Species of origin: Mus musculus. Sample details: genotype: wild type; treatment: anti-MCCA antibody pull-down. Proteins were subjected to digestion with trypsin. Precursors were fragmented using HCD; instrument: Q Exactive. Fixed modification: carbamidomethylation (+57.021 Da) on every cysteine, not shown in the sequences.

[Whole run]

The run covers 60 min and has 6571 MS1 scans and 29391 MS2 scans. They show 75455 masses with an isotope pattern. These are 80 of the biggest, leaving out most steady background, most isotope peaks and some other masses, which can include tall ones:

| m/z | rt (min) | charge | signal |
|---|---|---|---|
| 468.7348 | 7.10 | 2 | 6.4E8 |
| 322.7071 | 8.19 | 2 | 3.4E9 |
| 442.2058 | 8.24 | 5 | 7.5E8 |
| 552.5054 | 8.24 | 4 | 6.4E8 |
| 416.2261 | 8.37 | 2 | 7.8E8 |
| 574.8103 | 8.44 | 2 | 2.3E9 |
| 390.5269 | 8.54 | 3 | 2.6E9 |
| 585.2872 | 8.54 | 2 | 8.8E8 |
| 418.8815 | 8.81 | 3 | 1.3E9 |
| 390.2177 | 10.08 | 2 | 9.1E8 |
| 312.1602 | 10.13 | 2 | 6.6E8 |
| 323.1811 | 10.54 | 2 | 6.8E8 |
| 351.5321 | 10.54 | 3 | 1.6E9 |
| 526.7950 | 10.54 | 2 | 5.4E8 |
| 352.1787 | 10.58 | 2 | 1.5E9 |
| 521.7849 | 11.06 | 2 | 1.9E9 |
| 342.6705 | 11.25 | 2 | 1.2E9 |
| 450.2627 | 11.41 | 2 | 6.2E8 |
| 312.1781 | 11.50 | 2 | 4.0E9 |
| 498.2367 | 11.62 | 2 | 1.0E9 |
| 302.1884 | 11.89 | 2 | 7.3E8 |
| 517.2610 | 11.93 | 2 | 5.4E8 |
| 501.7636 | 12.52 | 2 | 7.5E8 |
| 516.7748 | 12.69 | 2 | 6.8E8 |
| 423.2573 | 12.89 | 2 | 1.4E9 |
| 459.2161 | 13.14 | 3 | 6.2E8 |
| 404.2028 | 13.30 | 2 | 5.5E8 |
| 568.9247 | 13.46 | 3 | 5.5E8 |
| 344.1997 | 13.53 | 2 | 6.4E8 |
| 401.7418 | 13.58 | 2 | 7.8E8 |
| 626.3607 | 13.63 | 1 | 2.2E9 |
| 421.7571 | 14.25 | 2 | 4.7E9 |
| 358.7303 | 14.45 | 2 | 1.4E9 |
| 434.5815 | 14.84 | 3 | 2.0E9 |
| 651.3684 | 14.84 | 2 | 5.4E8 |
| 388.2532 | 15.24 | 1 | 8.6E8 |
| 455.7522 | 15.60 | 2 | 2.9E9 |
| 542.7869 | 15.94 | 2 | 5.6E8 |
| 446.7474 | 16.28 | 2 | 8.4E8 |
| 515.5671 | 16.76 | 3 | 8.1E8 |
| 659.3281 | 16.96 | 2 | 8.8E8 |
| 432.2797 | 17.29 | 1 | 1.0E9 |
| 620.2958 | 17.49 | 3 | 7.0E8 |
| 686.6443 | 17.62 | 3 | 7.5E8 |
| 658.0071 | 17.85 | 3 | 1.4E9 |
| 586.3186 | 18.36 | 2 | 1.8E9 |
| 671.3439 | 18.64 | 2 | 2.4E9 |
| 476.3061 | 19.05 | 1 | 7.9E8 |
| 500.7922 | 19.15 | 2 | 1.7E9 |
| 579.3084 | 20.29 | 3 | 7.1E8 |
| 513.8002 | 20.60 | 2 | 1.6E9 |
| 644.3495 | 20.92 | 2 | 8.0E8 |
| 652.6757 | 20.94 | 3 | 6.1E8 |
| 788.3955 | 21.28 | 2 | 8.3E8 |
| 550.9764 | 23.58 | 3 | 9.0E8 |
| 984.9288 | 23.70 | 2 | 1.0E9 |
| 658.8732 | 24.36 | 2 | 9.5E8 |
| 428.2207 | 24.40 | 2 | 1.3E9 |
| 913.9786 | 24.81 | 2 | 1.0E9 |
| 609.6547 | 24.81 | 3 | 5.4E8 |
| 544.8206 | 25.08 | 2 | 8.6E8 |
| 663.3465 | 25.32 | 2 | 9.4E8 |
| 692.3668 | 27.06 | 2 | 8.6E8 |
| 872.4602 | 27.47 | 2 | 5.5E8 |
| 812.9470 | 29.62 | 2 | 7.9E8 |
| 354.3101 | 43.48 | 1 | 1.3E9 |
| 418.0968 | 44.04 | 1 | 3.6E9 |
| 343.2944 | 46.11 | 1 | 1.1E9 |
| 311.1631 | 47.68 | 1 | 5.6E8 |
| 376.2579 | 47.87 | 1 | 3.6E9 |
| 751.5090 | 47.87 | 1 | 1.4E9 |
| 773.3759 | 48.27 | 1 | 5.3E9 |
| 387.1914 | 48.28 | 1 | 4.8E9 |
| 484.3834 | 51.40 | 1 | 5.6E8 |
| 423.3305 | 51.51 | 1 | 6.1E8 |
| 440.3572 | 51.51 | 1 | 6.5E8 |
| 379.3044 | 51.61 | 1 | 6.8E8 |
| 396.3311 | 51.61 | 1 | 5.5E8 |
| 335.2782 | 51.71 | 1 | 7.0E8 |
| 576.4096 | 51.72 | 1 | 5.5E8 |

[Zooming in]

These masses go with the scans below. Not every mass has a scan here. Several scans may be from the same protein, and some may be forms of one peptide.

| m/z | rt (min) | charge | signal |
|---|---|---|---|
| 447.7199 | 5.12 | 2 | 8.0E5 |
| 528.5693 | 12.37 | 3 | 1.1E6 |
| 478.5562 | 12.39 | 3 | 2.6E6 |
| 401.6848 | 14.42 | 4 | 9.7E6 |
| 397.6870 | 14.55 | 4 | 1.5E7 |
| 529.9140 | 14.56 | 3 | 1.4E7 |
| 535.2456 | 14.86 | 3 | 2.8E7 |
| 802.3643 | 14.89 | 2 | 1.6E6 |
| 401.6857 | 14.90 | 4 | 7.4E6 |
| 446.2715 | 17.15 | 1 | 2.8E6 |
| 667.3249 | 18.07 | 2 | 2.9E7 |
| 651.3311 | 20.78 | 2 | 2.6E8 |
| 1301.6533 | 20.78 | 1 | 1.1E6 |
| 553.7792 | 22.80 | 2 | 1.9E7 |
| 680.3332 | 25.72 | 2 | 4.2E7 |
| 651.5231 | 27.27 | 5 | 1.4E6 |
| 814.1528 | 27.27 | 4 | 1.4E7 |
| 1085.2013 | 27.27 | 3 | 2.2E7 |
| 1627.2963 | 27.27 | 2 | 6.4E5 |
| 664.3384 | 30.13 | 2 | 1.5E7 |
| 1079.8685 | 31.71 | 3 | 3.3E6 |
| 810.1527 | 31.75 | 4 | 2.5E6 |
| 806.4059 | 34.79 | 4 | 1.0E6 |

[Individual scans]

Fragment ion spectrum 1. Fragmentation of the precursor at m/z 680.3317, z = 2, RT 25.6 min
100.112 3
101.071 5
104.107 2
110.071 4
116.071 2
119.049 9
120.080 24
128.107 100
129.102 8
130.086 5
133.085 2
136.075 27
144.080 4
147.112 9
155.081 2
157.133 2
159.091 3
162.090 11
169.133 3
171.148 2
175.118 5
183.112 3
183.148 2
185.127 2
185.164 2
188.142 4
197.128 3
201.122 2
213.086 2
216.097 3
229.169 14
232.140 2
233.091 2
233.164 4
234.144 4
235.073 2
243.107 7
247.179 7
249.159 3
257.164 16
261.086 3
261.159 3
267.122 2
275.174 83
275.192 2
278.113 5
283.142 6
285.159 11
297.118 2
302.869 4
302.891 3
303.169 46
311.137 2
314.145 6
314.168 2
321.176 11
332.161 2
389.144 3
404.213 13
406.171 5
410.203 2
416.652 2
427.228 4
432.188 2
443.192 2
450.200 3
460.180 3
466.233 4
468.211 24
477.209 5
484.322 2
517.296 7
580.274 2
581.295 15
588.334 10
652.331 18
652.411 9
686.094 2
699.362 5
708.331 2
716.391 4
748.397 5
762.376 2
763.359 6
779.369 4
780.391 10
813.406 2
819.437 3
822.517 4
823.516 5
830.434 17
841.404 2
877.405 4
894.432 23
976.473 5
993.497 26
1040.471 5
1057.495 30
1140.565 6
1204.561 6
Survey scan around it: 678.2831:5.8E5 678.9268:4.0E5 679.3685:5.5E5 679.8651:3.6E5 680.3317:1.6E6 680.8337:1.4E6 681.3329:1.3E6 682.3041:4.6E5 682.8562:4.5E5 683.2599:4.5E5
Candidate: (+42.01)-IFYNQAIM(+15.99)SSK
Estimated probability: 85%
From: Methylcrotonoyl-CoA carboxylase beta chain, mitochondrial (Mccc2, Q3ULD5)
Interpreted peaks: 101.07 = imm Q; 120.08 = imm F; 128.11 = a1; 129.10 = y1-H2O; 130.09 = y1-NH3; 136.08 = imm Y; 147.11 = y1; 157.13 = internal AI-CO; 185.13 = internal AI; 234.14 = y2; 235.07 = internal M(+15.99)S; 243.11 = internal NQ; 275.17 = a2; 278.11 = internal YN; 283.14 = internal FY-CO; 285.16 = b2-H2O; 303.17 = b2; 311.14 = internal FY; 314.15 = internal NQA; 321.18 = y3; 332.16 = internal AIM(+15.99); 404.21 = y4-CH4SO; 406.17 = internal YNQ; 427.23 = internal NQAI; 450.20 = y4-H2O; 466.23 = b3; 468.21 = y4; 477.21 = internal YNQA; 517.30 = y5-CH4SO; 580.27 = b4; 581.30 = y5; 588.33 = y6-CH4SO; 652.33 = y6; 708.33 = b5; 716.39 = y7-CH4SO; 762.38 = y7-H2O; 763.36 = y7-NH3; 779.37 = b6; 780.39 = y7; 830.43 = y8-CH4SO; 877.41 = y8-NH3; 894.43 = y8; 993.50 = y9-CH4SO; 1040.47 = y9-NH3; 1057.50 = y9; 1140.57 = y10-CH4SO; 1204.56 = y10

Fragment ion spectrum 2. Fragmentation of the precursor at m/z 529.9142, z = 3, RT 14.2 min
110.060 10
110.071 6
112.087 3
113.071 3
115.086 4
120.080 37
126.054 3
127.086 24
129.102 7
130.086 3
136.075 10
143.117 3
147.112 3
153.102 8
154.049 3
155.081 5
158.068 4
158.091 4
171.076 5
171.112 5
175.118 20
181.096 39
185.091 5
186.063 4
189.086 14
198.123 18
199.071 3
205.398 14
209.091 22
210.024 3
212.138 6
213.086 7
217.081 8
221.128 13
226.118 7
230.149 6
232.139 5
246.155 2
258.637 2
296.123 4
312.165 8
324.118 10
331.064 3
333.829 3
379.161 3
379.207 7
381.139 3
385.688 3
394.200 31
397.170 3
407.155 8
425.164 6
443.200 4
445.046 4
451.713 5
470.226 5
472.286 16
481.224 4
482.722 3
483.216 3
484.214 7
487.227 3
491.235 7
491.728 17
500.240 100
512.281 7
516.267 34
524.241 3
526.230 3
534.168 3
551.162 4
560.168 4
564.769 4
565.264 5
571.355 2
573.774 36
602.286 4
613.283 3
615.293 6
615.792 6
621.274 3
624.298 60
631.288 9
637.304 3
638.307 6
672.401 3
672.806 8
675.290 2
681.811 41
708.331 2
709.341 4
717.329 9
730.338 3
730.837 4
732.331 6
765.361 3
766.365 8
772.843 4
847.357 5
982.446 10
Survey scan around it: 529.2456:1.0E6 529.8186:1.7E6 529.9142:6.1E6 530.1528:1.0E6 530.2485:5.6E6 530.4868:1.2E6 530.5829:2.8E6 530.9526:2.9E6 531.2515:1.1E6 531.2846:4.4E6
Candidate: (+26.02)-QADTFPDRDHFGR
Estimated probability: 80%
From: Methylcrotonoyl-CoA carboxylase beta chain, mitochondrial (Mccc2, Q3ULD5), if the peptide is right
Interpreted peaks: 110.07 = imm H; 112.09 = imm R-NH3; 120.08 = imm F; 127.09 = a1; 155.08 = b1; 158.09 = y1-NH3; 175.12 = y1; 185.09 = internal PD-CO; 189.09 = internal DT-CO; 198.12 = a2; 199.07 = internal DT-H2O; 209.09 = b2-NH3; 213.09 = internal PD; 217.08 = internal DT; 226.12 = b2; 232.14 = y2; 258.64 = y4^2; 324.12 = b3-NH3; 379.21 = y3; 385.69 = y6-NH3^2; 394.20 = y6^2; 425.16 = b4-NH3; 443.20 = y7-NH3^2; 451.71 = y7^2; 484.21 = internal PDRD; 491.24 = y8-H2O^2; 491.73 = y8-NH3^2; 500.24 = y8^2; 516.27 = y4; 524.24 = p-NH3^3; 564.77 = y9-H2O^2; 565.26 = y9-NH3^2; 573.77 = y9^2; 613.28 = y5-H2O; 615.29 = y10-H2O^2; 615.79 = y10-H2O^2 M+1; 621.27 = internal PDRDH; 624.30 = y10^2; 631.29 = y5; 672.81 = y11-H2O^2; 681.81 = y11^2; 708.33 = y12-H2O^2; 717.33 = y12^2; 982.45 = y8-NH3

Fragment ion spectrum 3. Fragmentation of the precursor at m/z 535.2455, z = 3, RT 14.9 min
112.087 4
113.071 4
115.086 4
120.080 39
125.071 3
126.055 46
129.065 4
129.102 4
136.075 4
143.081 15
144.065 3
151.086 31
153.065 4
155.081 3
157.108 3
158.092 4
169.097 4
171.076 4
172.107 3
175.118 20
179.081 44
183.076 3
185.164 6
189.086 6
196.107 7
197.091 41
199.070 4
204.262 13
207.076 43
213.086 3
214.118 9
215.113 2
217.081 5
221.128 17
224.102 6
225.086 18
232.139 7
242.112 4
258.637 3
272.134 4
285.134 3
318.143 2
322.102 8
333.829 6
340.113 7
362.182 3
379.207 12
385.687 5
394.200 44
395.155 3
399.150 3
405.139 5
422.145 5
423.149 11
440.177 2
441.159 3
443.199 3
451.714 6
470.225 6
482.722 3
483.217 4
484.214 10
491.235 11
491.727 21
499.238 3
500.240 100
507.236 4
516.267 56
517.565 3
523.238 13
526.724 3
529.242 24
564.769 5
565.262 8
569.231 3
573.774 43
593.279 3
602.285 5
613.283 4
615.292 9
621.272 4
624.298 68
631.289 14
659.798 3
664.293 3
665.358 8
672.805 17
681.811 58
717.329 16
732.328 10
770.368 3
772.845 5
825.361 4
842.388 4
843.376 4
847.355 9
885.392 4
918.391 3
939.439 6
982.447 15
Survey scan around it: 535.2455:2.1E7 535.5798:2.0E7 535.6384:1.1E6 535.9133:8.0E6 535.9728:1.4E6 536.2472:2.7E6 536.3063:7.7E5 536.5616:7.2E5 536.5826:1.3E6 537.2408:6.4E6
Candidate: (+42.01)-QADTFPDRDHFGR
Estimated probability: 75%
From: Methylcrotonoyl-CoA carboxylase beta chain, mitochondrial (Mccc2, Q3ULD5), if the peptide is right
Interpreted peaks: 112.09 = imm R-NH3; 120.08 = imm F; 143.08 = a1; 157.11 = y1-H2O; 158.09 = y1-NH3; 171.08 = b1; 175.12 = y1; 189.09 = internal DT-CO; 199.07 = internal DT-H2O; 213.09 = internal PD; 214.12 = a2; 215.11 = y2-NH3; 217.08 = internal DT; 224.10 = b2-H2O; 225.09 = b2-NH3; 232.14 = y2; 242.11 = b2; 258.64 = y4^2; 272.13 = internal DR; 285.13 = internal HF; 340.11 = b3-NH3; 362.18 = y3-NH3; 379.21 = y3; 385.69 = y6-NH3^2; 394.20 = y6^2; 440.18 = b4-H2O; 441.16 = b4-NH3; 443.20 = y7-NH3^2; 451.71 = y7^2; 484.21 = internal PDRD; 491.24 = y8-H2O^2; 491.73 = y8-NH3^2; 499.24 = y4-NH3; 500.24 = y8^2; 516.27 = y4; 529.24 = p-H2O^3; 564.77 = y9-H2O^2; 565.26 = y9-NH3^2; 573.77 = y9^2; 613.28 = y5-H2O; 615.29 = y10-H2O^2; 621.27 = internal PDRDH; 624.30 = y10^2; 631.29 = y5; 672.81 = y11-H2O^2; 681.81 = y11^2; 717.33 = y12^2; 770.37 = y6-NH3; 885.39 = y7-NH3; 982.45 = y8-NH3

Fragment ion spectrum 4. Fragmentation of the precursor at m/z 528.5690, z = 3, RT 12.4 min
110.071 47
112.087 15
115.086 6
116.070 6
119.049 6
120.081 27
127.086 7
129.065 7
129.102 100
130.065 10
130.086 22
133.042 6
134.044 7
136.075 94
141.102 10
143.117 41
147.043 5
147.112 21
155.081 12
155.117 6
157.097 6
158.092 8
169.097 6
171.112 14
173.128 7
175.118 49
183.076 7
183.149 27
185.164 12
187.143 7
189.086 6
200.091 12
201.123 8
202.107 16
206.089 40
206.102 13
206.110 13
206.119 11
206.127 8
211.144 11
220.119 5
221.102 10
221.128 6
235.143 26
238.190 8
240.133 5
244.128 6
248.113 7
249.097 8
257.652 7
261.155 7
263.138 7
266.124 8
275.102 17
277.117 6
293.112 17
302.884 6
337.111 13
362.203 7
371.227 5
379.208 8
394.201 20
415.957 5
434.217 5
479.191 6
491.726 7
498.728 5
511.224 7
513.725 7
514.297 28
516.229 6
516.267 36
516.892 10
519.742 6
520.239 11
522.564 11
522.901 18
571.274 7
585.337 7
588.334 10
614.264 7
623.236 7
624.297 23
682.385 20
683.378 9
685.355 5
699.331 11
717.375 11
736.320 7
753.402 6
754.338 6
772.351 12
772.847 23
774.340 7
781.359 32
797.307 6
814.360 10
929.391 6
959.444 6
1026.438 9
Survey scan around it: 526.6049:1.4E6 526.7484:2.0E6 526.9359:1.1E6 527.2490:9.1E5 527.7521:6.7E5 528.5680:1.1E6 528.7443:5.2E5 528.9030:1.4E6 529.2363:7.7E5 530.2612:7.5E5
Candidate: QADTFPDRDHFGR + a sodium ion in place of a proton (+21.982 Da) (site open)
Estimated probability: 40%
From: Methylcrotonoyl-CoA carboxylase beta chain, mitochondrial (Mccc2, Q3ULD5), if the peptide is right
Interpreted peaks: 110.07 = imm H; 112.09 = imm R-NH3; 120.08 = imm F; 158.09 = y1-NH3; 175.12 = y1; 183.08 = b2-NH3; 337.11 = b3; 379.21 = y3; 394.20 = y6^2; 491.73 = y8-NH3^2; 516.27 = y4; 522.56 = p-H2O^3; 522.90 = p-H2O^3 M+1; 614.26 = y5-NH3; 624.30 = y10^2; 797.31 = b7

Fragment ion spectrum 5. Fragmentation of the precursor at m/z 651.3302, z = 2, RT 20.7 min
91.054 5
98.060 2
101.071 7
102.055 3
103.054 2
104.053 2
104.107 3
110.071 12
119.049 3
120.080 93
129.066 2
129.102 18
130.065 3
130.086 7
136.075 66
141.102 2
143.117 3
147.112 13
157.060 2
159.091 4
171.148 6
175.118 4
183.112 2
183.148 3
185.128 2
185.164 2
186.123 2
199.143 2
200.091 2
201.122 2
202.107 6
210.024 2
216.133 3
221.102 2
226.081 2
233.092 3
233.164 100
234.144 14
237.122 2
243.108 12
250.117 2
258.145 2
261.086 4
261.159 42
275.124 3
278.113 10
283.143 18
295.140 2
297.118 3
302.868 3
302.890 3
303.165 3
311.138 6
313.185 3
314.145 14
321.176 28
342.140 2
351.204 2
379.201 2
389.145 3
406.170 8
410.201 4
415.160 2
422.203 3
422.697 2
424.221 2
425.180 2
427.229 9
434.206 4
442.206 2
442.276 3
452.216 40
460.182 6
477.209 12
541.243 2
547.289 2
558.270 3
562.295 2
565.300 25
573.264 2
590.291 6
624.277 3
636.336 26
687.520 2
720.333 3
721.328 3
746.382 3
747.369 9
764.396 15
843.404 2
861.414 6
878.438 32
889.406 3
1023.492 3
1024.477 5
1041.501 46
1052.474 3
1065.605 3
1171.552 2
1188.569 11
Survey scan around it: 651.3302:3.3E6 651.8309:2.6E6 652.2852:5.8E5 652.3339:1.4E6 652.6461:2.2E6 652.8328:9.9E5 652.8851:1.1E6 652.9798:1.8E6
Relative to scan 1, the neutral mass is about 58.00 Da lighter. The peaks in common include that scan's y1, y2 and y3.
Candidate: IFYNQAIMSSK
Estimated probability: 99%
From: Methylcrotonoyl-CoA carboxylase beta chain, mitochondrial (Mccc2, Q3ULD5)
Interpreted peaks: 101.07 = imm Q; 104.05 = imm M; 120.08 = imm F; 129.10 = y1-H2O; 130.09 = y1-NH3; 136.08 = imm Y; 147.11 = y1; 185.13 = internal AI; 216.13 = y2-H2O; 233.16 = a2; 234.14 = y2; 243.11 = internal NQ; 250.12 = internal YN-CO; 261.16 = b2; 278.11 = internal YN; 283.14 = internal FY-CO; 303.17 = y3-H2O; 311.14 = internal FY; 313.19 = internal QAI; 314.15 = internal NQA; 321.18 = y3; 406.17 = internal YNQ; 424.22 = b3; 425.18 = internal FYN; 427.23 = internal NQAI; 434.21 = y4-H2O; 452.22 = y4; 477.21 = internal YNQA; 547.29 = y5-H2O; 565.30 = y5; 636.34 = y6; 720.33 = b6-NH3; 746.38 = y7-H2O; 747.37 = y7-NH3; 764.40 = y7; 861.41 = y8-NH3; 878.44 = y8; 1023.49 = y9-H2O; 1024.48 = y9-NH3; 1041.50 = y9; 1171.55 = y10-NH3; 1188.57 = y10

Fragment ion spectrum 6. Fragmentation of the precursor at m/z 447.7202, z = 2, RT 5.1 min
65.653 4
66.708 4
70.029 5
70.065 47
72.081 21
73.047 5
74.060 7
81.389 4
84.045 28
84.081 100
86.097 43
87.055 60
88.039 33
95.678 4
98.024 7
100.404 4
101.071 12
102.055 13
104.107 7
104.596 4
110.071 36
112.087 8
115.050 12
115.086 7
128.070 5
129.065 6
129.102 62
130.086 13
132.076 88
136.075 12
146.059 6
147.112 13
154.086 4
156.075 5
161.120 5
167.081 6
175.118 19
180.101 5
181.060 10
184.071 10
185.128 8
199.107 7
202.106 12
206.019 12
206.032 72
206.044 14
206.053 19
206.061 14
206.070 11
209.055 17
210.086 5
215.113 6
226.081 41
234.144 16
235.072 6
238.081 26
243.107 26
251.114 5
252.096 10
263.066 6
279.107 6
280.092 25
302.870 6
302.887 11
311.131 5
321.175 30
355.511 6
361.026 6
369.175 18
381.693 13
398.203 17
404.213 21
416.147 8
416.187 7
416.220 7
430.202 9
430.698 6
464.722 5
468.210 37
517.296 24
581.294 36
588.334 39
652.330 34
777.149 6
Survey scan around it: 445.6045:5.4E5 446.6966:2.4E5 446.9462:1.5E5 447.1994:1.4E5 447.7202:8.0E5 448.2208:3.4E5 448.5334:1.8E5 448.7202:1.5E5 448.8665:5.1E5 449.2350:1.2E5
Relative to scan 5, this peptide measures about 407.22 Da lighter. Shared peaks include scan 5's y1, y2 and y3.
Candidate: NQAIM(+15.99)SSK
Estimated probability: 99%
From: Methylcrotonoyl-CoA carboxylase beta chain, mitochondrial (Mccc2, Q3ULD5)
Interpreted peaks: 84.05 = imm Q-NH3; 84.08 = imm K-NH3; 86.10 = imm L/I; 87.06 = a1; 101.07 = imm Q; 129.10 = y1-H2O; 130.09 = y1-NH3; 147.11 = y1; 215.11 = a2; 226.08 = b2-NH3; 234.14 = y2; 243.11 = b2; 321.18 = y3; 381.69 = y7-H2O^2; 404.21 = y4-CH4SO; 468.21 = y4; 517.30 = y5-CH4SO; 581.29 = y5; 588.33 = y6-CH4SO; 652.33 = y6

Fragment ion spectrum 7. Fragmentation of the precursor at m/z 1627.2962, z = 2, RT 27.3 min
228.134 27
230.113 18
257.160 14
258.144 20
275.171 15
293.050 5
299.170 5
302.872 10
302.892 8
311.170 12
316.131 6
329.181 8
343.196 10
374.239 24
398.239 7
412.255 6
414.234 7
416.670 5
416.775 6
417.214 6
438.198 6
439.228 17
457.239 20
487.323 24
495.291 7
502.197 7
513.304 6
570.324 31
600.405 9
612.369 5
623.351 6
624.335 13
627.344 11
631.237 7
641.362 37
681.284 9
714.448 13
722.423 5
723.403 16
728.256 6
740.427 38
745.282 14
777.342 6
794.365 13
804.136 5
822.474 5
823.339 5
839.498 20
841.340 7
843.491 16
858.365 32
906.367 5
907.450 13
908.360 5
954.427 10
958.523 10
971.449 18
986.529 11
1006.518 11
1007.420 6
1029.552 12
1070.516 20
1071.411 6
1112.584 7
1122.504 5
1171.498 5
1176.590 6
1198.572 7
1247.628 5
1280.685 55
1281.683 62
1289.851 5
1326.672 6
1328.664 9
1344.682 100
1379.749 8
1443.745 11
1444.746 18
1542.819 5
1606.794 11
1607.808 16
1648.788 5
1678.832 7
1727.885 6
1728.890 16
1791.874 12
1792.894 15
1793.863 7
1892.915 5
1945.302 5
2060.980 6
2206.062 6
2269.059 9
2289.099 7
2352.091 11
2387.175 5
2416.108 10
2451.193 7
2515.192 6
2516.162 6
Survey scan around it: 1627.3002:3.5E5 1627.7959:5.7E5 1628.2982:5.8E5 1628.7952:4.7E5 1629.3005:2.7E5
Candidate: NITQIAVVM(+15.99)GSCTAGGAYVPAM(+15.99)ADENIIVQK
Estimated probability: 99%
From: Methylcrotonoyl-CoA carboxylase beta chain, mitochondrial (Mccc2, Q3ULD5)
Interpreted peaks: 228.13 = b2; 230.11 = internal TQ; 257.16 = y2-H2O; 258.14 = y2-NH3; 275.17 = y2; 311.17 = b3-H2O; 316.13 = internal PAM(+15.99); 329.18 = b3; 343.20 = internal ITQ; 374.24 = y3; 412.26 = internal QIAV; 414.23 = internal TQIA; 417.21 = internal AVVM(+15.99); 439.23 = b4-H2O; 457.24 = b4; 487.32 = y4; 502.20 = internal PAM(+15.99)AD; 570.32 = b5; 600.41 = y5; 623.35 = b6-H2O; 624.34 = b6-NH3; 631.24 = internal PAM(+15.99)ADE; 641.36 = b6; 714.45 = y6; 722.42 = b7-H2O; 723.40 = b7-NH3; 740.43 = b7; 822.47 = b8-NH3; 839.50 = b8; 843.49 = y7; 958.52 = y8; 986.53 = b9; 1029.55 = y9; 1112.58 = b11-H2O; 1176.59 = y10; 1247.63 = y11; 1280.69 = y12-CH4SO; 1281.68 = y12-CH4SO M+1; 1326.67 = y12-H2O; 1344.68 = y12; 1379.75 = y13-CH4SO; 1443.75 = y13; 1444.75 = y13 M+1; 1542.82 = y14-CH4SO; 1606.79 = y14; 1607.81 = y14 M+1; 1727.89 = y17-CH4SO; 1791.87 = y17; 2060.98 = b21-NH3

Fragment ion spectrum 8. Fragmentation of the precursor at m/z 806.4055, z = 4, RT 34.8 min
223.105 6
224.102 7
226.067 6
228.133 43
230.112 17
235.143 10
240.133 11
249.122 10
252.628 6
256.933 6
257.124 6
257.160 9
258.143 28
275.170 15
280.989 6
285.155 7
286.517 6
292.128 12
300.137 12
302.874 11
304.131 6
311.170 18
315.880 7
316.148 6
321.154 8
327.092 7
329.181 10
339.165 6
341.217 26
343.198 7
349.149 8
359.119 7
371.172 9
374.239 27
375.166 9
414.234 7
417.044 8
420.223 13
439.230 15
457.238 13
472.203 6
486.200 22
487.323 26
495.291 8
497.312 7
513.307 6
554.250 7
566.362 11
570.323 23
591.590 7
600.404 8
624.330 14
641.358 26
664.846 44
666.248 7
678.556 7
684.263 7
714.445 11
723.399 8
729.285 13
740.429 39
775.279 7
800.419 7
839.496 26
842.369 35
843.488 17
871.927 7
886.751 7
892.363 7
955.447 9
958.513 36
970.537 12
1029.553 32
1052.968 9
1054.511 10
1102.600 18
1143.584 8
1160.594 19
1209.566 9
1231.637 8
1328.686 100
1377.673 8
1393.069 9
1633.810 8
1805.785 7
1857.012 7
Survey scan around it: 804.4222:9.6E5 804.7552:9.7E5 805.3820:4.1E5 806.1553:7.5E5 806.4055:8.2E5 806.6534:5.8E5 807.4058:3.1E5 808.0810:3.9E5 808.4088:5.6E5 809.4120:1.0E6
Candidate: NITQIAVVMGSCTAGGAYVPAMADENIIVQK at M+1
Estimated probability: 99%
From: Methylcrotonoyl-CoA carboxylase beta chain, mitochondrial (Mccc2, Q3ULD5)
Interpreted peaks: 228.13 = b2; 230.11 = internal TQ; 257.12 = internal AGGA; 257.16 = y2-H2O; 258.14 = y2-NH3; 275.17 = y2; 292.13 = internal GAY; 300.14 = internal PAM; 311.17 = b3-H2O; 329.18 = b3; 341.22 = internal NII; 343.20 = internal ITQ; 349.15 = internal GGAY; 359.12 = internal DEN; 371.17 = internal PAMA; 374.24 = y3; 375.17 = internal VMGS; 414.23 = internal TQIA; 439.23 = b4-H2O; 457.24 = b4; 472.20 = internal DENI; 486.20 = internal PAMAD; 487.32 = y4; 570.32 = b5; 600.40 = y5; 624.33 = b6-NH3; 641.36 = b6; 664.85 = y12^2; 714.45 = y6; 723.40 = b7-NH3; 740.43 = b7; 839.50 = b8; 843.49 = y7; 958.51 = y8; 970.54 = b9; 1029.55 = y9; 1054.51 = y20^2; 1160.59 = y10; 1231.64 = y11; 1328.69 = y12

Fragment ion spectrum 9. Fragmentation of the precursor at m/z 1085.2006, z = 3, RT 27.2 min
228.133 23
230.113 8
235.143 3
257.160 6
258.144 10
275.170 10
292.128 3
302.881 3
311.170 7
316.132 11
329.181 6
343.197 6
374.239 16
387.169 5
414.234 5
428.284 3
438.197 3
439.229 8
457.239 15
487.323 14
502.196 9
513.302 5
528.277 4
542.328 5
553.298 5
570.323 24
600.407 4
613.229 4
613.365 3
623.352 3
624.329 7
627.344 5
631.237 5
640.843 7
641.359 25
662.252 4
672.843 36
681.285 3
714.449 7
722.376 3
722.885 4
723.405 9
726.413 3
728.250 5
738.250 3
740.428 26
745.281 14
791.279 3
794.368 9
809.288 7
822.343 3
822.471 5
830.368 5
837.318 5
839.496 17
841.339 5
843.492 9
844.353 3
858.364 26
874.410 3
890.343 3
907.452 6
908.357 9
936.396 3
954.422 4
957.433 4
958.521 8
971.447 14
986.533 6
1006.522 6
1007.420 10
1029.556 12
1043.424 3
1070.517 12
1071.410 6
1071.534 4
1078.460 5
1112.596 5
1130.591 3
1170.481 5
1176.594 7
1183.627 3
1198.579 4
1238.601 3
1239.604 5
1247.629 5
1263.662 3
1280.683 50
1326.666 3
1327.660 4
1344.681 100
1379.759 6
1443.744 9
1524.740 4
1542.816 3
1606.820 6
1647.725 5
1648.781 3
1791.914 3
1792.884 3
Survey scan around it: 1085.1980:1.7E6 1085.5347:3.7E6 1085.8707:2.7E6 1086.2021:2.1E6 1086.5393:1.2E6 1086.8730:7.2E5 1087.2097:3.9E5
Same neutral mass as scan 7, at another charge and at about the same time. Shared peaks include that scan's y7, y8, y9, y10, y11, y12, y13 and y14.
Candidate: NITQIAVVM(+15.99)GSCTAGGAYVPAM(+15.99)ADENIIVQK
Estimated probability: 99%
From: Methylcrotonoyl-CoA carboxylase beta chain, mitochondrial (Mccc2, Q3ULD5)
Interpreted peaks: 228.13 = b2; 230.11 = internal TQ; 257.16 = y2-H2O; 258.14 = y2-NH3; 275.17 = y2; 292.13 = internal GAY; 311.17 = b3-H2O; 316.13 = internal PAM(+15.99); 329.18 = b3; 343.20 = internal ITQ; 374.24 = y3; 387.17 = internal PAM(+15.99)A; 414.23 = internal TQIA; 439.23 = b4-H2O; 457.24 = b4; 487.32 = y4; 502.20 = internal PAM(+15.99)AD; 542.33 = a5; 553.30 = b5-NH3; 570.32 = b5; 600.41 = y5; 613.37 = a6; 623.35 = b6-H2O; 631.24 = internal PAM(+15.99)ADE; 640.84 = y12-CH4SO^2; 641.36 = b6; 672.84 = y12^2; 714.45 = y6; 722.38 = y13^2; 722.89 = y13^2 M+1; 723.41 = b7-NH3; 740.43 = b7; 822.47 = b8-NH3; 839.50 = b8; 843.49 = y7; 958.52 = y8; 986.53 = b9; 1029.56 = y9; 1112.60 = y10-CH4SO; 1130.59 = b11; 1176.59 = y10; 1183.63 = y11-CH4SO; 1247.63 = y11; 1280.68 = y12-CH4SO; 1326.67 = y12-H2O; 1327.66 = y12-NH3; 1344.68 = y12; 1443.74 = y13; 1542.82 = y14-CH4SO; 1606.82 = y14

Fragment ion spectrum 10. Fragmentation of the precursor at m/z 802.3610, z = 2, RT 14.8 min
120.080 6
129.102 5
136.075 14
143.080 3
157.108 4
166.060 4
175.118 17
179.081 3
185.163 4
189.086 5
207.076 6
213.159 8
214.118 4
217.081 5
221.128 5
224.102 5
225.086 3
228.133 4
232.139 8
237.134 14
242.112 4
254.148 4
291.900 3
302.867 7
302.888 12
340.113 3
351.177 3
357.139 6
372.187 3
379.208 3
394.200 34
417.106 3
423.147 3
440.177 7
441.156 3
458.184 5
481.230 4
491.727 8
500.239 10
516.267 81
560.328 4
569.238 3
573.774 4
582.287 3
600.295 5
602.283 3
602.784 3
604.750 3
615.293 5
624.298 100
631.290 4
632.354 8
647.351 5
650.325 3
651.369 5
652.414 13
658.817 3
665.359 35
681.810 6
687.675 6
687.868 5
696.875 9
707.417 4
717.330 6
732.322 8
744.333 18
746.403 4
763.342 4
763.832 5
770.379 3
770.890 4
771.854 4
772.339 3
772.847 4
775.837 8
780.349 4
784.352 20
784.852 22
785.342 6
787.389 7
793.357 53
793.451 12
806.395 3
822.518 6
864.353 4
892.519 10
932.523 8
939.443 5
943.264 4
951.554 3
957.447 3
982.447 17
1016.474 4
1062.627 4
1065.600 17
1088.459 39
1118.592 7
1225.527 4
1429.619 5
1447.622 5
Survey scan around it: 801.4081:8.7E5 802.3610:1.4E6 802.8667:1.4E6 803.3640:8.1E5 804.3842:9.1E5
Candidate: (+42.01)-QADTFPDRDHFGR
Estimated probability: 90%
From: Methylcrotonoyl-CoA carboxylase beta chain, mitochondrial (Mccc2, Q3ULD5)
Interpreted peaks: 120.08 = imm F; 143.08 = a1; 157.11 = y1-H2O; 175.12 = y1; 189.09 = internal DT-CO; 214.12 = a2; 217.08 = internal DT; 224.10 = b2-H2O; 225.09 = b2-NH3; 232.14 = y2; 242.11 = b2; 340.11 = b3-NH3; 357.14 = b3; 379.21 = y3; 394.20 = y6^2; 440.18 = b4-H2O; 441.16 = b4-NH3; 458.18 = b4; 491.73 = y8-NH3^2; 500.24 = y8^2; 516.27 = y4; 573.77 = y9^2; 604.75 = b10-NH3^2; 615.29 = y10-H2O^2; 624.30 = y10^2; 631.29 = y5; 681.81 = y11^2; 717.33 = y12^2; 787.39 = y6; 793.36 = p-H2O^2; 982.45 = y8-NH3; 1088.46 = b9; 1225.53 = b10; 1429.62 = b12

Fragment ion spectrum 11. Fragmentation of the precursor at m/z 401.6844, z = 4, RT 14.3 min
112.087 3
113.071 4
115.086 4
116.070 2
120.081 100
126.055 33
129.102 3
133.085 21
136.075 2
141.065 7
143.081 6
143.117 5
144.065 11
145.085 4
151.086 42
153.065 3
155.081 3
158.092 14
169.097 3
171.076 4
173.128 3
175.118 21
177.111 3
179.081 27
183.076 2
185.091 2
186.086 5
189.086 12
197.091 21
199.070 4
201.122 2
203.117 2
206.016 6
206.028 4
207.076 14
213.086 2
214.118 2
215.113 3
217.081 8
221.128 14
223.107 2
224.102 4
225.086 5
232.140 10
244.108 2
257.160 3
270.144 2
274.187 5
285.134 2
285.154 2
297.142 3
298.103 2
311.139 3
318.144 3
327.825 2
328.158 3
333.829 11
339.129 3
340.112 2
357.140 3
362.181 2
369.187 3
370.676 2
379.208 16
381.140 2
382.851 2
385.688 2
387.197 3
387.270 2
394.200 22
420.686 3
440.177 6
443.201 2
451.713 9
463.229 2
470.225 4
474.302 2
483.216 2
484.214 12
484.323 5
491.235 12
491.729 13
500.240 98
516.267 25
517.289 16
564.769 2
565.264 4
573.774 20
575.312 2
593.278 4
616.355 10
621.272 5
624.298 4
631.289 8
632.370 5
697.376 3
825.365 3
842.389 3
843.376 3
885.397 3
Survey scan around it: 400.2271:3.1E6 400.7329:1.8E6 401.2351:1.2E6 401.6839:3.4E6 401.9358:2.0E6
The same neutral mass as scan 10, at another charge. Recurring here: scan 10's y2, y3, y4, y5, y6^2, y8^2, y9^2 and y10^2.
Candidate: (+42.01)-QADTFPDRDHFGR
Estimated probability: 80%
From: Methylcrotonoyl-CoA carboxylase beta chain, mitochondrial (Mccc2, Q3ULD5), if the peptide is right
Interpreted peaks: 112.09 = imm R-NH3; 120.08 = imm F; 143.08 = a1; 158.09 = y1-NH3; 171.08 = b1; 175.12 = y1; 185.09 = internal PD-CO; 189.09 = internal DT-CO; 199.07 = internal DT-H2O; 213.09 = internal PD; 214.12 = a2; 215.11 = y2-NH3; 217.08 = internal DT; 224.10 = b2-H2O; 225.09 = b2-NH3; 232.14 = y2; 285.13 = internal HF; 333.83 = y8^3; 339.13 = b3-H2O; 340.11 = b3-NH3; 357.14 = b3; 362.18 = y3-NH3; 369.19 = internal PDR; 379.21 = y3; 382.85 = y9^3; 385.69 = y6-NH3^2; 394.20 = y6^2; 440.18 = b4-H2O; 443.20 = y7-NH3^2; 451.71 = y7^2; 484.21 = internal PDRD; 491.24 = y8-H2O^2; 491.73 = y8-NH3^2; 500.24 = y8^2; 516.27 = y4; 564.77 = y9-H2O^2; 565.26 = y9-NH3^2; 573.77 = y9^2; 621.27 = internal PDRDH; 624.30 = y10^2; 631.29 = y5; 885.40 = y7-NH3

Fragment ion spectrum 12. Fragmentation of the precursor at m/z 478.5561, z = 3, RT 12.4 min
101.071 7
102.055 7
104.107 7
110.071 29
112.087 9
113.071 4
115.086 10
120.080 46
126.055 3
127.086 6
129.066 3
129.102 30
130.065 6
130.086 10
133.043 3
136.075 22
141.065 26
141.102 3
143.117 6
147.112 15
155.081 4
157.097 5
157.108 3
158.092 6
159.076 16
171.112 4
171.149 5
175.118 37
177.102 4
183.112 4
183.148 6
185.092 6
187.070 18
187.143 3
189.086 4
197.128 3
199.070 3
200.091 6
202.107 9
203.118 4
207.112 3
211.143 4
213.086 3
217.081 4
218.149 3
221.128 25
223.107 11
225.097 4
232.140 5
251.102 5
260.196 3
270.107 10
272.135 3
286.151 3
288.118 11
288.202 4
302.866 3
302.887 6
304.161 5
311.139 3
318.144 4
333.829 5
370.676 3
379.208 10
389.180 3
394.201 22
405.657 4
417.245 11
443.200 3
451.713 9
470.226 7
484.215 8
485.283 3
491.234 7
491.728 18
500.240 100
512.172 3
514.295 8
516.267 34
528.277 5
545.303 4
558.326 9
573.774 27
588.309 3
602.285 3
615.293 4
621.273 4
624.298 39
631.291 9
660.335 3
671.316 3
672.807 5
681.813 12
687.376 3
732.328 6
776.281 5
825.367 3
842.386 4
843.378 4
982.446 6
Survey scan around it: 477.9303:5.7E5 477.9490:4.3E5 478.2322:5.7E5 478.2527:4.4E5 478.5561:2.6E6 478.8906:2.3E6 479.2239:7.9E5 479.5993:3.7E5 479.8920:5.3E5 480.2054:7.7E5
Compared with scan 10, the neutral mass is about 170.06 Da lighter. Shared peaks include that scan's y3, y4, y5, y6^2, y8^2, y9^2, y10^2 and y11^2. Shifted by that mass: that scan's b4 to 288.12 (b3 here).
Candidate: ADTFPDRDHFGR
Estimated probability: 99%
From: Methylcrotonoyl-CoA carboxylase beta chain, mitochondrial (Mccc2, Q3ULD5)
Interpreted peaks: 110.07 = imm H; 112.09 = imm R-NH3; 120.08 = imm F; 157.11 = y1-H2O; 158.09 = y1-NH3; 159.08 = a2; 175.12 = y1; 185.09 = internal PD-CO; 187.07 = b2; 189.09 = internal DT-CO; 199.07 = internal DT-H2O; 213.09 = internal PD; 217.08 = internal DT; 232.14 = y2; 270.11 = b3-H2O; 272.14 = internal DR; 288.12 = b3; 379.21 = y3; 394.20 = y6^2; 443.20 = y7-NH3^2; 451.71 = y7^2; 484.22 = internal PDRD; 491.23 = y8-H2O^2; 491.73 = y8-NH3^2; 500.24 = y8^2; 516.27 = y4; 573.77 = y9^2; 615.29 = y10-H2O^2; 621.27 = b11-H2O^2; 624.30 = y10^2; 631.29 = y5; 672.81 = y11-H2O^2; 681.81 = y11^2; 982.45 = y8-NH3

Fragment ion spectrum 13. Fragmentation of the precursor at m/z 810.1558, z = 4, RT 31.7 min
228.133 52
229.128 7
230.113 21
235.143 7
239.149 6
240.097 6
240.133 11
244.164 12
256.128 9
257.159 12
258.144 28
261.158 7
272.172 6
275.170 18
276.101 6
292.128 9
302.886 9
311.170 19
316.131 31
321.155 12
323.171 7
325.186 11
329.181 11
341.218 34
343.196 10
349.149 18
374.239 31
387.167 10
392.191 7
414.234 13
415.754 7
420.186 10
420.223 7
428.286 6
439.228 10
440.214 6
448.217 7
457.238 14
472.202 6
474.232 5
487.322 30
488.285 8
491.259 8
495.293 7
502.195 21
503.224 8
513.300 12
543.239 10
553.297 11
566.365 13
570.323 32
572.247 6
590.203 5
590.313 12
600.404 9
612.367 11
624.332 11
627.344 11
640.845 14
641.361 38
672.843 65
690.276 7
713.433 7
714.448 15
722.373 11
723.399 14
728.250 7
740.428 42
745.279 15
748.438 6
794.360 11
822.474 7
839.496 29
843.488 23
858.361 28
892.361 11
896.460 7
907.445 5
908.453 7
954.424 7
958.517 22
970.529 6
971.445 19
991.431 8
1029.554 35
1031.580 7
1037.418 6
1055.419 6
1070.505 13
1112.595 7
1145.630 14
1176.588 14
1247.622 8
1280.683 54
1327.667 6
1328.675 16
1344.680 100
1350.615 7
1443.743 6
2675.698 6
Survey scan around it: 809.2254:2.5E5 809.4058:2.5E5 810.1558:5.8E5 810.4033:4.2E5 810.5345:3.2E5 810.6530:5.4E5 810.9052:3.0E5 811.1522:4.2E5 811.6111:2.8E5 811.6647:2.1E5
Relative to scan 7, the neutral mass is about 15.98 Da lighter. The peaks in common include that scan's y6, y7, y8, y9, y10, y11, y12 and y13. Shifted by that mass: that scan's b9 to 970.53.
Candidate: NITQIAVVMGSCTAGGAYVPAM(+15.99)ADENIIVQK
Estimated probability: 99%
From: Methylcrotonoyl-CoA carboxylase beta chain, mitochondrial (Mccc2, Q3ULD5)
Interpreted peaks: 228.13 = b2; 230.11 = internal TQ; 244.16 = y4^2; 257.16 = y2-H2O; 258.14 = y2-NH3; 275.17 = y2; 276.10 = internal MGS; 292.13 = internal GAY; 311.17 = b3-H2O; 316.13 = internal PAM(+15.99); 325.19 = internal ITQ-H2O; 329.18 = b3; 341.22 = internal NII; 343.20 = internal ITQ; 349.15 = internal GGAY; 374.24 = y3; 387.17 = internal PAM(+15.99)A; 414.23 = internal TQIA; 439.23 = b4-H2O; 440.21 = b4-NH3; 457.24 = b4; 472.20 = internal DENI; 487.32 = y4; 502.20 = internal PAM(+15.99)AD; 553.30 = b5-NH3; 570.32 = b5; 600.40 = y5; 624.33 = b6-NH3; 640.85 = y12-CH4SO^2; 641.36 = b6; 672.84 = y12^2; 714.45 = y6; 722.37 = y13^2; 723.40 = b7-NH3; 740.43 = b7; 822.47 = b8-NH3; 839.50 = b8; 843.49 = y7; 958.52 = y8; 970.53 = b9; 1029.55 = y9; 1112.60 = y10-CH4SO; 1176.59 = y10; 1247.62 = y11; 1280.68 = y12-CH4SO; 1344.68 = y12; 1443.74 = y13

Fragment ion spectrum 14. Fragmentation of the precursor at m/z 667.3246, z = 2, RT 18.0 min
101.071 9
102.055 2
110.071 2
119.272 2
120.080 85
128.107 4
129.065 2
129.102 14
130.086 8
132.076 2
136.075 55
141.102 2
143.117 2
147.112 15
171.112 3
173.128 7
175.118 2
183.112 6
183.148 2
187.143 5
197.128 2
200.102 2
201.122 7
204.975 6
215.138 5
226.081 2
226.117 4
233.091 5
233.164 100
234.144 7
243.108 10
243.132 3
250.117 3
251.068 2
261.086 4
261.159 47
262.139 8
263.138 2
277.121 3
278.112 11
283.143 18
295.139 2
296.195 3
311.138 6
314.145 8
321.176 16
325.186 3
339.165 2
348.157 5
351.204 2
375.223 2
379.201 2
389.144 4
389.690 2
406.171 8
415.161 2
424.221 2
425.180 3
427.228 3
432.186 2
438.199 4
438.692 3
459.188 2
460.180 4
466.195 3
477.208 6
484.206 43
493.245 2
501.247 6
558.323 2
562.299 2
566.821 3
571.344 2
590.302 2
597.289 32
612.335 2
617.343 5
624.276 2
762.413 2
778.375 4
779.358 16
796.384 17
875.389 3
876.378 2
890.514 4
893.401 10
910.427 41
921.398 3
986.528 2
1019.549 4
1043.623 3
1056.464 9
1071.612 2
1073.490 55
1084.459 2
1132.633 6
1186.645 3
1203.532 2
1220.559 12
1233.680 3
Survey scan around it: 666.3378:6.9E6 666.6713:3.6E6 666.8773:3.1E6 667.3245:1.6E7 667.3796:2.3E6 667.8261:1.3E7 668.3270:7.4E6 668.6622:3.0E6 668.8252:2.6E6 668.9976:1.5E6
Against scan 5, the neutral mass is about 31.99 Da heavier. Shared peaks include scan 5's b2, b3, y1, y2 and y3. Shifted by that mass: that scan's y4 to 484.21, y5 to 597.29, y7 to 796.38, y8 to 910.43, y9 to 1073.49.
Candidate: IFYNQAIM(+31.99)SSK
Estimated probability: 90%
From: Methylcrotonoyl-CoA carboxylase beta chain, mitochondrial (Mccc2, Q3ULD5)
Interpreted peaks: 101.07 = imm Q; 120.08 = imm F; 129.10 = y1-H2O; 130.09 = y1-NH3; 136.08 = imm Y; 147.11 = y1; 200.10 = internal QA; 233.16 = a2; 234.14 = y2; 243.11 = internal NQ; 250.12 = internal YN-CO; 251.07 = internal M(+31.99)S; 261.16 = b2; 277.12 = internal IM(+31.99); 278.11 = internal YN; 283.14 = internal FY-CO; 311.14 = internal FY; 314.15 = internal NQA; 321.18 = y3; 348.16 = internal AIM(+31.99); 389.69 = y7-H2O^2; 406.17 = internal YNQ; 424.22 = b3; 425.18 = internal FYN; 427.23 = internal NQAI; 466.20 = y4-H2O; 477.21 = internal YNQA; 484.21 = y4; 597.29 = y5; 778.38 = y7-H2O; 779.36 = y7-NH3; 796.38 = y7; 893.40 = y8-NH3; 910.43 = y8; 1056.46 = y9-NH3; 1073.49 = y9; 1203.53 = y10-NH3; 1220.56 = y10

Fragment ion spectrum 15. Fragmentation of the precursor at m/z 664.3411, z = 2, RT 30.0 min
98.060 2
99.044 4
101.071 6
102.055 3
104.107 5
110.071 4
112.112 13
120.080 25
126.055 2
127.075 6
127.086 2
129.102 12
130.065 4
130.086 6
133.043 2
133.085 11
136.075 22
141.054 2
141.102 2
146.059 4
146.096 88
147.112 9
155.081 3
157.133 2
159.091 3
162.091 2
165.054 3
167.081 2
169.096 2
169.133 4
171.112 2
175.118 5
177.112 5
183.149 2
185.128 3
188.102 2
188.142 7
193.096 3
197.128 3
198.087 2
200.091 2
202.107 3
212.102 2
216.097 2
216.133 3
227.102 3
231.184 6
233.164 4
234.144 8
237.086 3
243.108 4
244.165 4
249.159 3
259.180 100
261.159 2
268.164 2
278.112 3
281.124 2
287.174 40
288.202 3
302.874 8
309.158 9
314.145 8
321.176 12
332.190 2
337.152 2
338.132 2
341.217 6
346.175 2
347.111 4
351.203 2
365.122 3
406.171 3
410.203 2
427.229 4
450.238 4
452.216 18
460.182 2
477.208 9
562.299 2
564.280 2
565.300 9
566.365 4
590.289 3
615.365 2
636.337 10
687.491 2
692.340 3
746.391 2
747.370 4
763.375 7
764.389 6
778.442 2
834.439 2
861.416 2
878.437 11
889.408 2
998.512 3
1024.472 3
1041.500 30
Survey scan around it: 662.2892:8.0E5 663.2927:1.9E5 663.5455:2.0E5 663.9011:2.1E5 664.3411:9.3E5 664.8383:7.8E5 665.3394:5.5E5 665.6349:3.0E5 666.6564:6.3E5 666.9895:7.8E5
Against scan 5, the neutral mass is about 26.02 Da heavier. The peaks in common include that scan's y2, y3, y4, y5, y6, y7, y8 and y9. Moved by the same mass: that scan's b2 to 287.17, b3 to 450.24.
Candidate: (+26.02)-IFYNQAIMSSK
Estimated probability: 85%
From: Methylcrotonoyl-CoA carboxylase beta chain, mitochondrial (Mccc2, Q3ULD5)
Interpreted peaks: 101.07 = imm Q; 112.11 = a1; 120.08 = imm F; 129.10 = y1-H2O; 130.09 = y1-NH3; 136.08 = imm Y; 147.11 = y1; 157.13 = internal AI-CO; 185.13 = internal AI; 216.13 = y2-H2O; 234.14 = y2; 243.11 = internal NQ; 259.18 = a2; 278.11 = internal YN; 287.17 = b2; 314.15 = internal NQA; 321.18 = y3; 406.17 = internal YNQ; 427.23 = internal NQAI; 450.24 = b3; 452.22 = y4; 477.21 = internal YNQA; 564.28 = b4; 565.30 = y5; 636.34 = y6; 692.34 = b5; 746.39 = y7-H2O; 747.37 = y7-NH3; 763.38 = b6; 764.39 = y7; 861.42 = y8-NH3; 878.44 = y8; 1024.47 = y9-NH3; 1041.50 = y9

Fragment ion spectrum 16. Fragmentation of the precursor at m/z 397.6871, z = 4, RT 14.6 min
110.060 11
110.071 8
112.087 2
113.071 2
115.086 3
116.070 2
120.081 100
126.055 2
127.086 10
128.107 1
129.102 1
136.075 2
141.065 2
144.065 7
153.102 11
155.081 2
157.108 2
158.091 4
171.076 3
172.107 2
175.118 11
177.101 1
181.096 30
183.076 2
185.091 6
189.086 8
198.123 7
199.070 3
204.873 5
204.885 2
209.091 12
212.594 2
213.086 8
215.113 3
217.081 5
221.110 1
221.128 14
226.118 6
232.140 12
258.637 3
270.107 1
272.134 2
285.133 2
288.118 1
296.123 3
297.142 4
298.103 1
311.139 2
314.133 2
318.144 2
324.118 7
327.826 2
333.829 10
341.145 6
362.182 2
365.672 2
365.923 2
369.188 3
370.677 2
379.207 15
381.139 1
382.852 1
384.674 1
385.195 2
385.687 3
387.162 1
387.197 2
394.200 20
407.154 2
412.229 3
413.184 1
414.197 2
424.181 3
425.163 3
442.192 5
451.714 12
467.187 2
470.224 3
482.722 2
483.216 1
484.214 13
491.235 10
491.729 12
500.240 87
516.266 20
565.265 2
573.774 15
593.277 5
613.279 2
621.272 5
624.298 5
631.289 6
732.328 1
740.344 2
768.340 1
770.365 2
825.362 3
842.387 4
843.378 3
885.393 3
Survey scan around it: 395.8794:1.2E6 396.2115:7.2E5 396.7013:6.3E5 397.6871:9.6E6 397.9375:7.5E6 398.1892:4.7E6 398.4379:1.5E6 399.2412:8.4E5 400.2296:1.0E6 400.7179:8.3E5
Against scan 10, the neutral mass is about 15.99 Da lighter. Recurring here: scan 10's y2, y3, y4, y5, y6^2, y8^2, y9^2 and y10^2. Shifted by that mass: that scan's b2 to 226.12, b3 to 341.15, b4 to 442.19.
Candidate: (+26.02)-QADTFPDRDHFGR
Estimated probability: 85%
From: Methylcrotonoyl-CoA carboxylase beta chain, mitochondrial (Mccc2, Q3ULD5)
Interpreted peaks: 110.07 = imm H; 112.09 = imm R-NH3; 120.08 = imm F; 127.09 = a1; 155.08 = b1; 157.11 = y1-H2O; 158.09 = y1-NH3; 175.12 = y1; 185.09 = internal PD-CO; 189.09 = internal DT-CO; 198.12 = a2; 199.07 = internal DT-H2O; 209.09 = b2-NH3; 213.09 = internal PD; 215.11 = y2-NH3; 217.08 = internal DT; 226.12 = b2; 232.14 = y2; 258.64 = y4^2; 270.11 = internal ADT-H2O; 272.13 = internal DR; 285.13 = internal HF; 288.12 = internal ADT; 324.12 = b3-NH3; 333.83 = y8^3; 341.15 = b3; 362.18 = y3-NH3; 369.19 = internal PDR; 379.21 = y3; 382.85 = y9^3; 385.20 = y6-H2O^2; 385.69 = y6-NH3^2; 387.16 = internal DRD; 394.20 = y6^2; 414.20 = a4; 424.18 = b4-H2O; 425.16 = b4-NH3; 442.19 = b4; 451.71 = y7^2; 484.21 = internal PDRD; 491.24 = y8-H2O^2; 491.73 = y8-NH3^2; 500.24 = y8^2; 516.27 = y4; 565.27 = y9-NH3^2; 573.77 = y9^2; 613.28 = y5-H2O; 621.27 = internal PDRDH; 624.30 = y10^2; 631.29 = y5; 768.34 = internal PDRDHF; 770.37 = y6-NH3; 885.39 = y7-NH3

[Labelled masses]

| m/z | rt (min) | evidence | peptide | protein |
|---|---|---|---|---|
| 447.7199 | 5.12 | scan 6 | NQAIM(+15.99)SSK | Mccc2 |
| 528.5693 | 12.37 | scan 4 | QADTFPDRDHFGR with a sodium ion in place of a proton (+21.982 Da); the site is not settled (only a guess) | Mccc2, if the peptide is right |
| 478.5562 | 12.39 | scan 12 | ADTFPDRDHFGR | Mccc2 |
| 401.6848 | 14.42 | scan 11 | (+42.01)-QADTFPDRDHFGR (uncertain) | Mccc2, if the peptide is right |
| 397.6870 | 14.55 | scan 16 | (+26.02)-QADTFPDRDHFGR | Mccc2 |
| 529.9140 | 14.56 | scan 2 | (+26.02)-QADTFPDRDHFGR (uncertain) | Mccc2, if the peptide is right |
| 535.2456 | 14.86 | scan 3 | (+42.01)-QADTFPDRDHFGR (uncertain) | Mccc2, if the peptide is right |
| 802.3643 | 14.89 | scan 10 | (+42.01)-QADTFPDRDHFGR | Mccc2 |
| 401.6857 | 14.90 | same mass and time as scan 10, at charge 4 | (+42.01)-QADTFPDRDHFGR | Mccc2 |
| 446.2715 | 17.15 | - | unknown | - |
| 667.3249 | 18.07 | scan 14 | IFYNQAIM(+31.99)SSK | Mccc2 |
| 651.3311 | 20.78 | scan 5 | IFYNQAIMSSK | Mccc2 |
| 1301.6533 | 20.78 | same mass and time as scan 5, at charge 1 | IFYNQAIMSSK | Mccc2 |
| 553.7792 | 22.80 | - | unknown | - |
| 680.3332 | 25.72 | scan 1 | (+42.01)-IFYNQAIM(+15.99)SSK | Mccc2 |
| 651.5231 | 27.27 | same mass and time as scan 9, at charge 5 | NITQIAVVM(+15.99)GSCTAGGAYVPAM(+15.99)ADENIIVQK | Mccc2 |
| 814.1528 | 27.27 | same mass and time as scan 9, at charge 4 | NITQIAVVM(+15.99)GSCTAGGAYVPAM(+15.99)ADENIIVQK | Mccc2 |
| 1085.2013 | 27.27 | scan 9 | NITQIAVVM(+15.99)GSCTAGGAYVPAM(+15.99)ADENIIVQK | Mccc2 |
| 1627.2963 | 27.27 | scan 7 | NITQIAVVM(+15.99)GSCTAGGAYVPAM(+15.99)ADENIIVQK | Mccc2 |
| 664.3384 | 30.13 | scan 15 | (+26.02)-IFYNQAIMSSK | Mccc2 |
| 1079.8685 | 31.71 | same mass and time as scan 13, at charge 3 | NITQIAVVMGSCTAGGAYVPAM(+15.99)ADENIIVQK | Mccc2 |
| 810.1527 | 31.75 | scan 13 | NITQIAVVMGSCTAGGAYVPAM(+15.99)ADENIIVQK | Mccc2 |
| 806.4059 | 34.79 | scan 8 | NITQIAVVMGSCTAGGAYVPAMADENIIVQK at M+1 | Mccc2 |

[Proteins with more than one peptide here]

- Scans 1, 5, 6, 7, 8, 9, 10, 12, 13, 14, 15 and 16: 5 peptides of Methylcrotonoyl-CoA carboxylase beta chain, mitochondrial (Mccc2, Q3ULD5). These scans cover residues 181-235 of its 563 residues. Scans 2, 3, 4 and 11 may belong here too.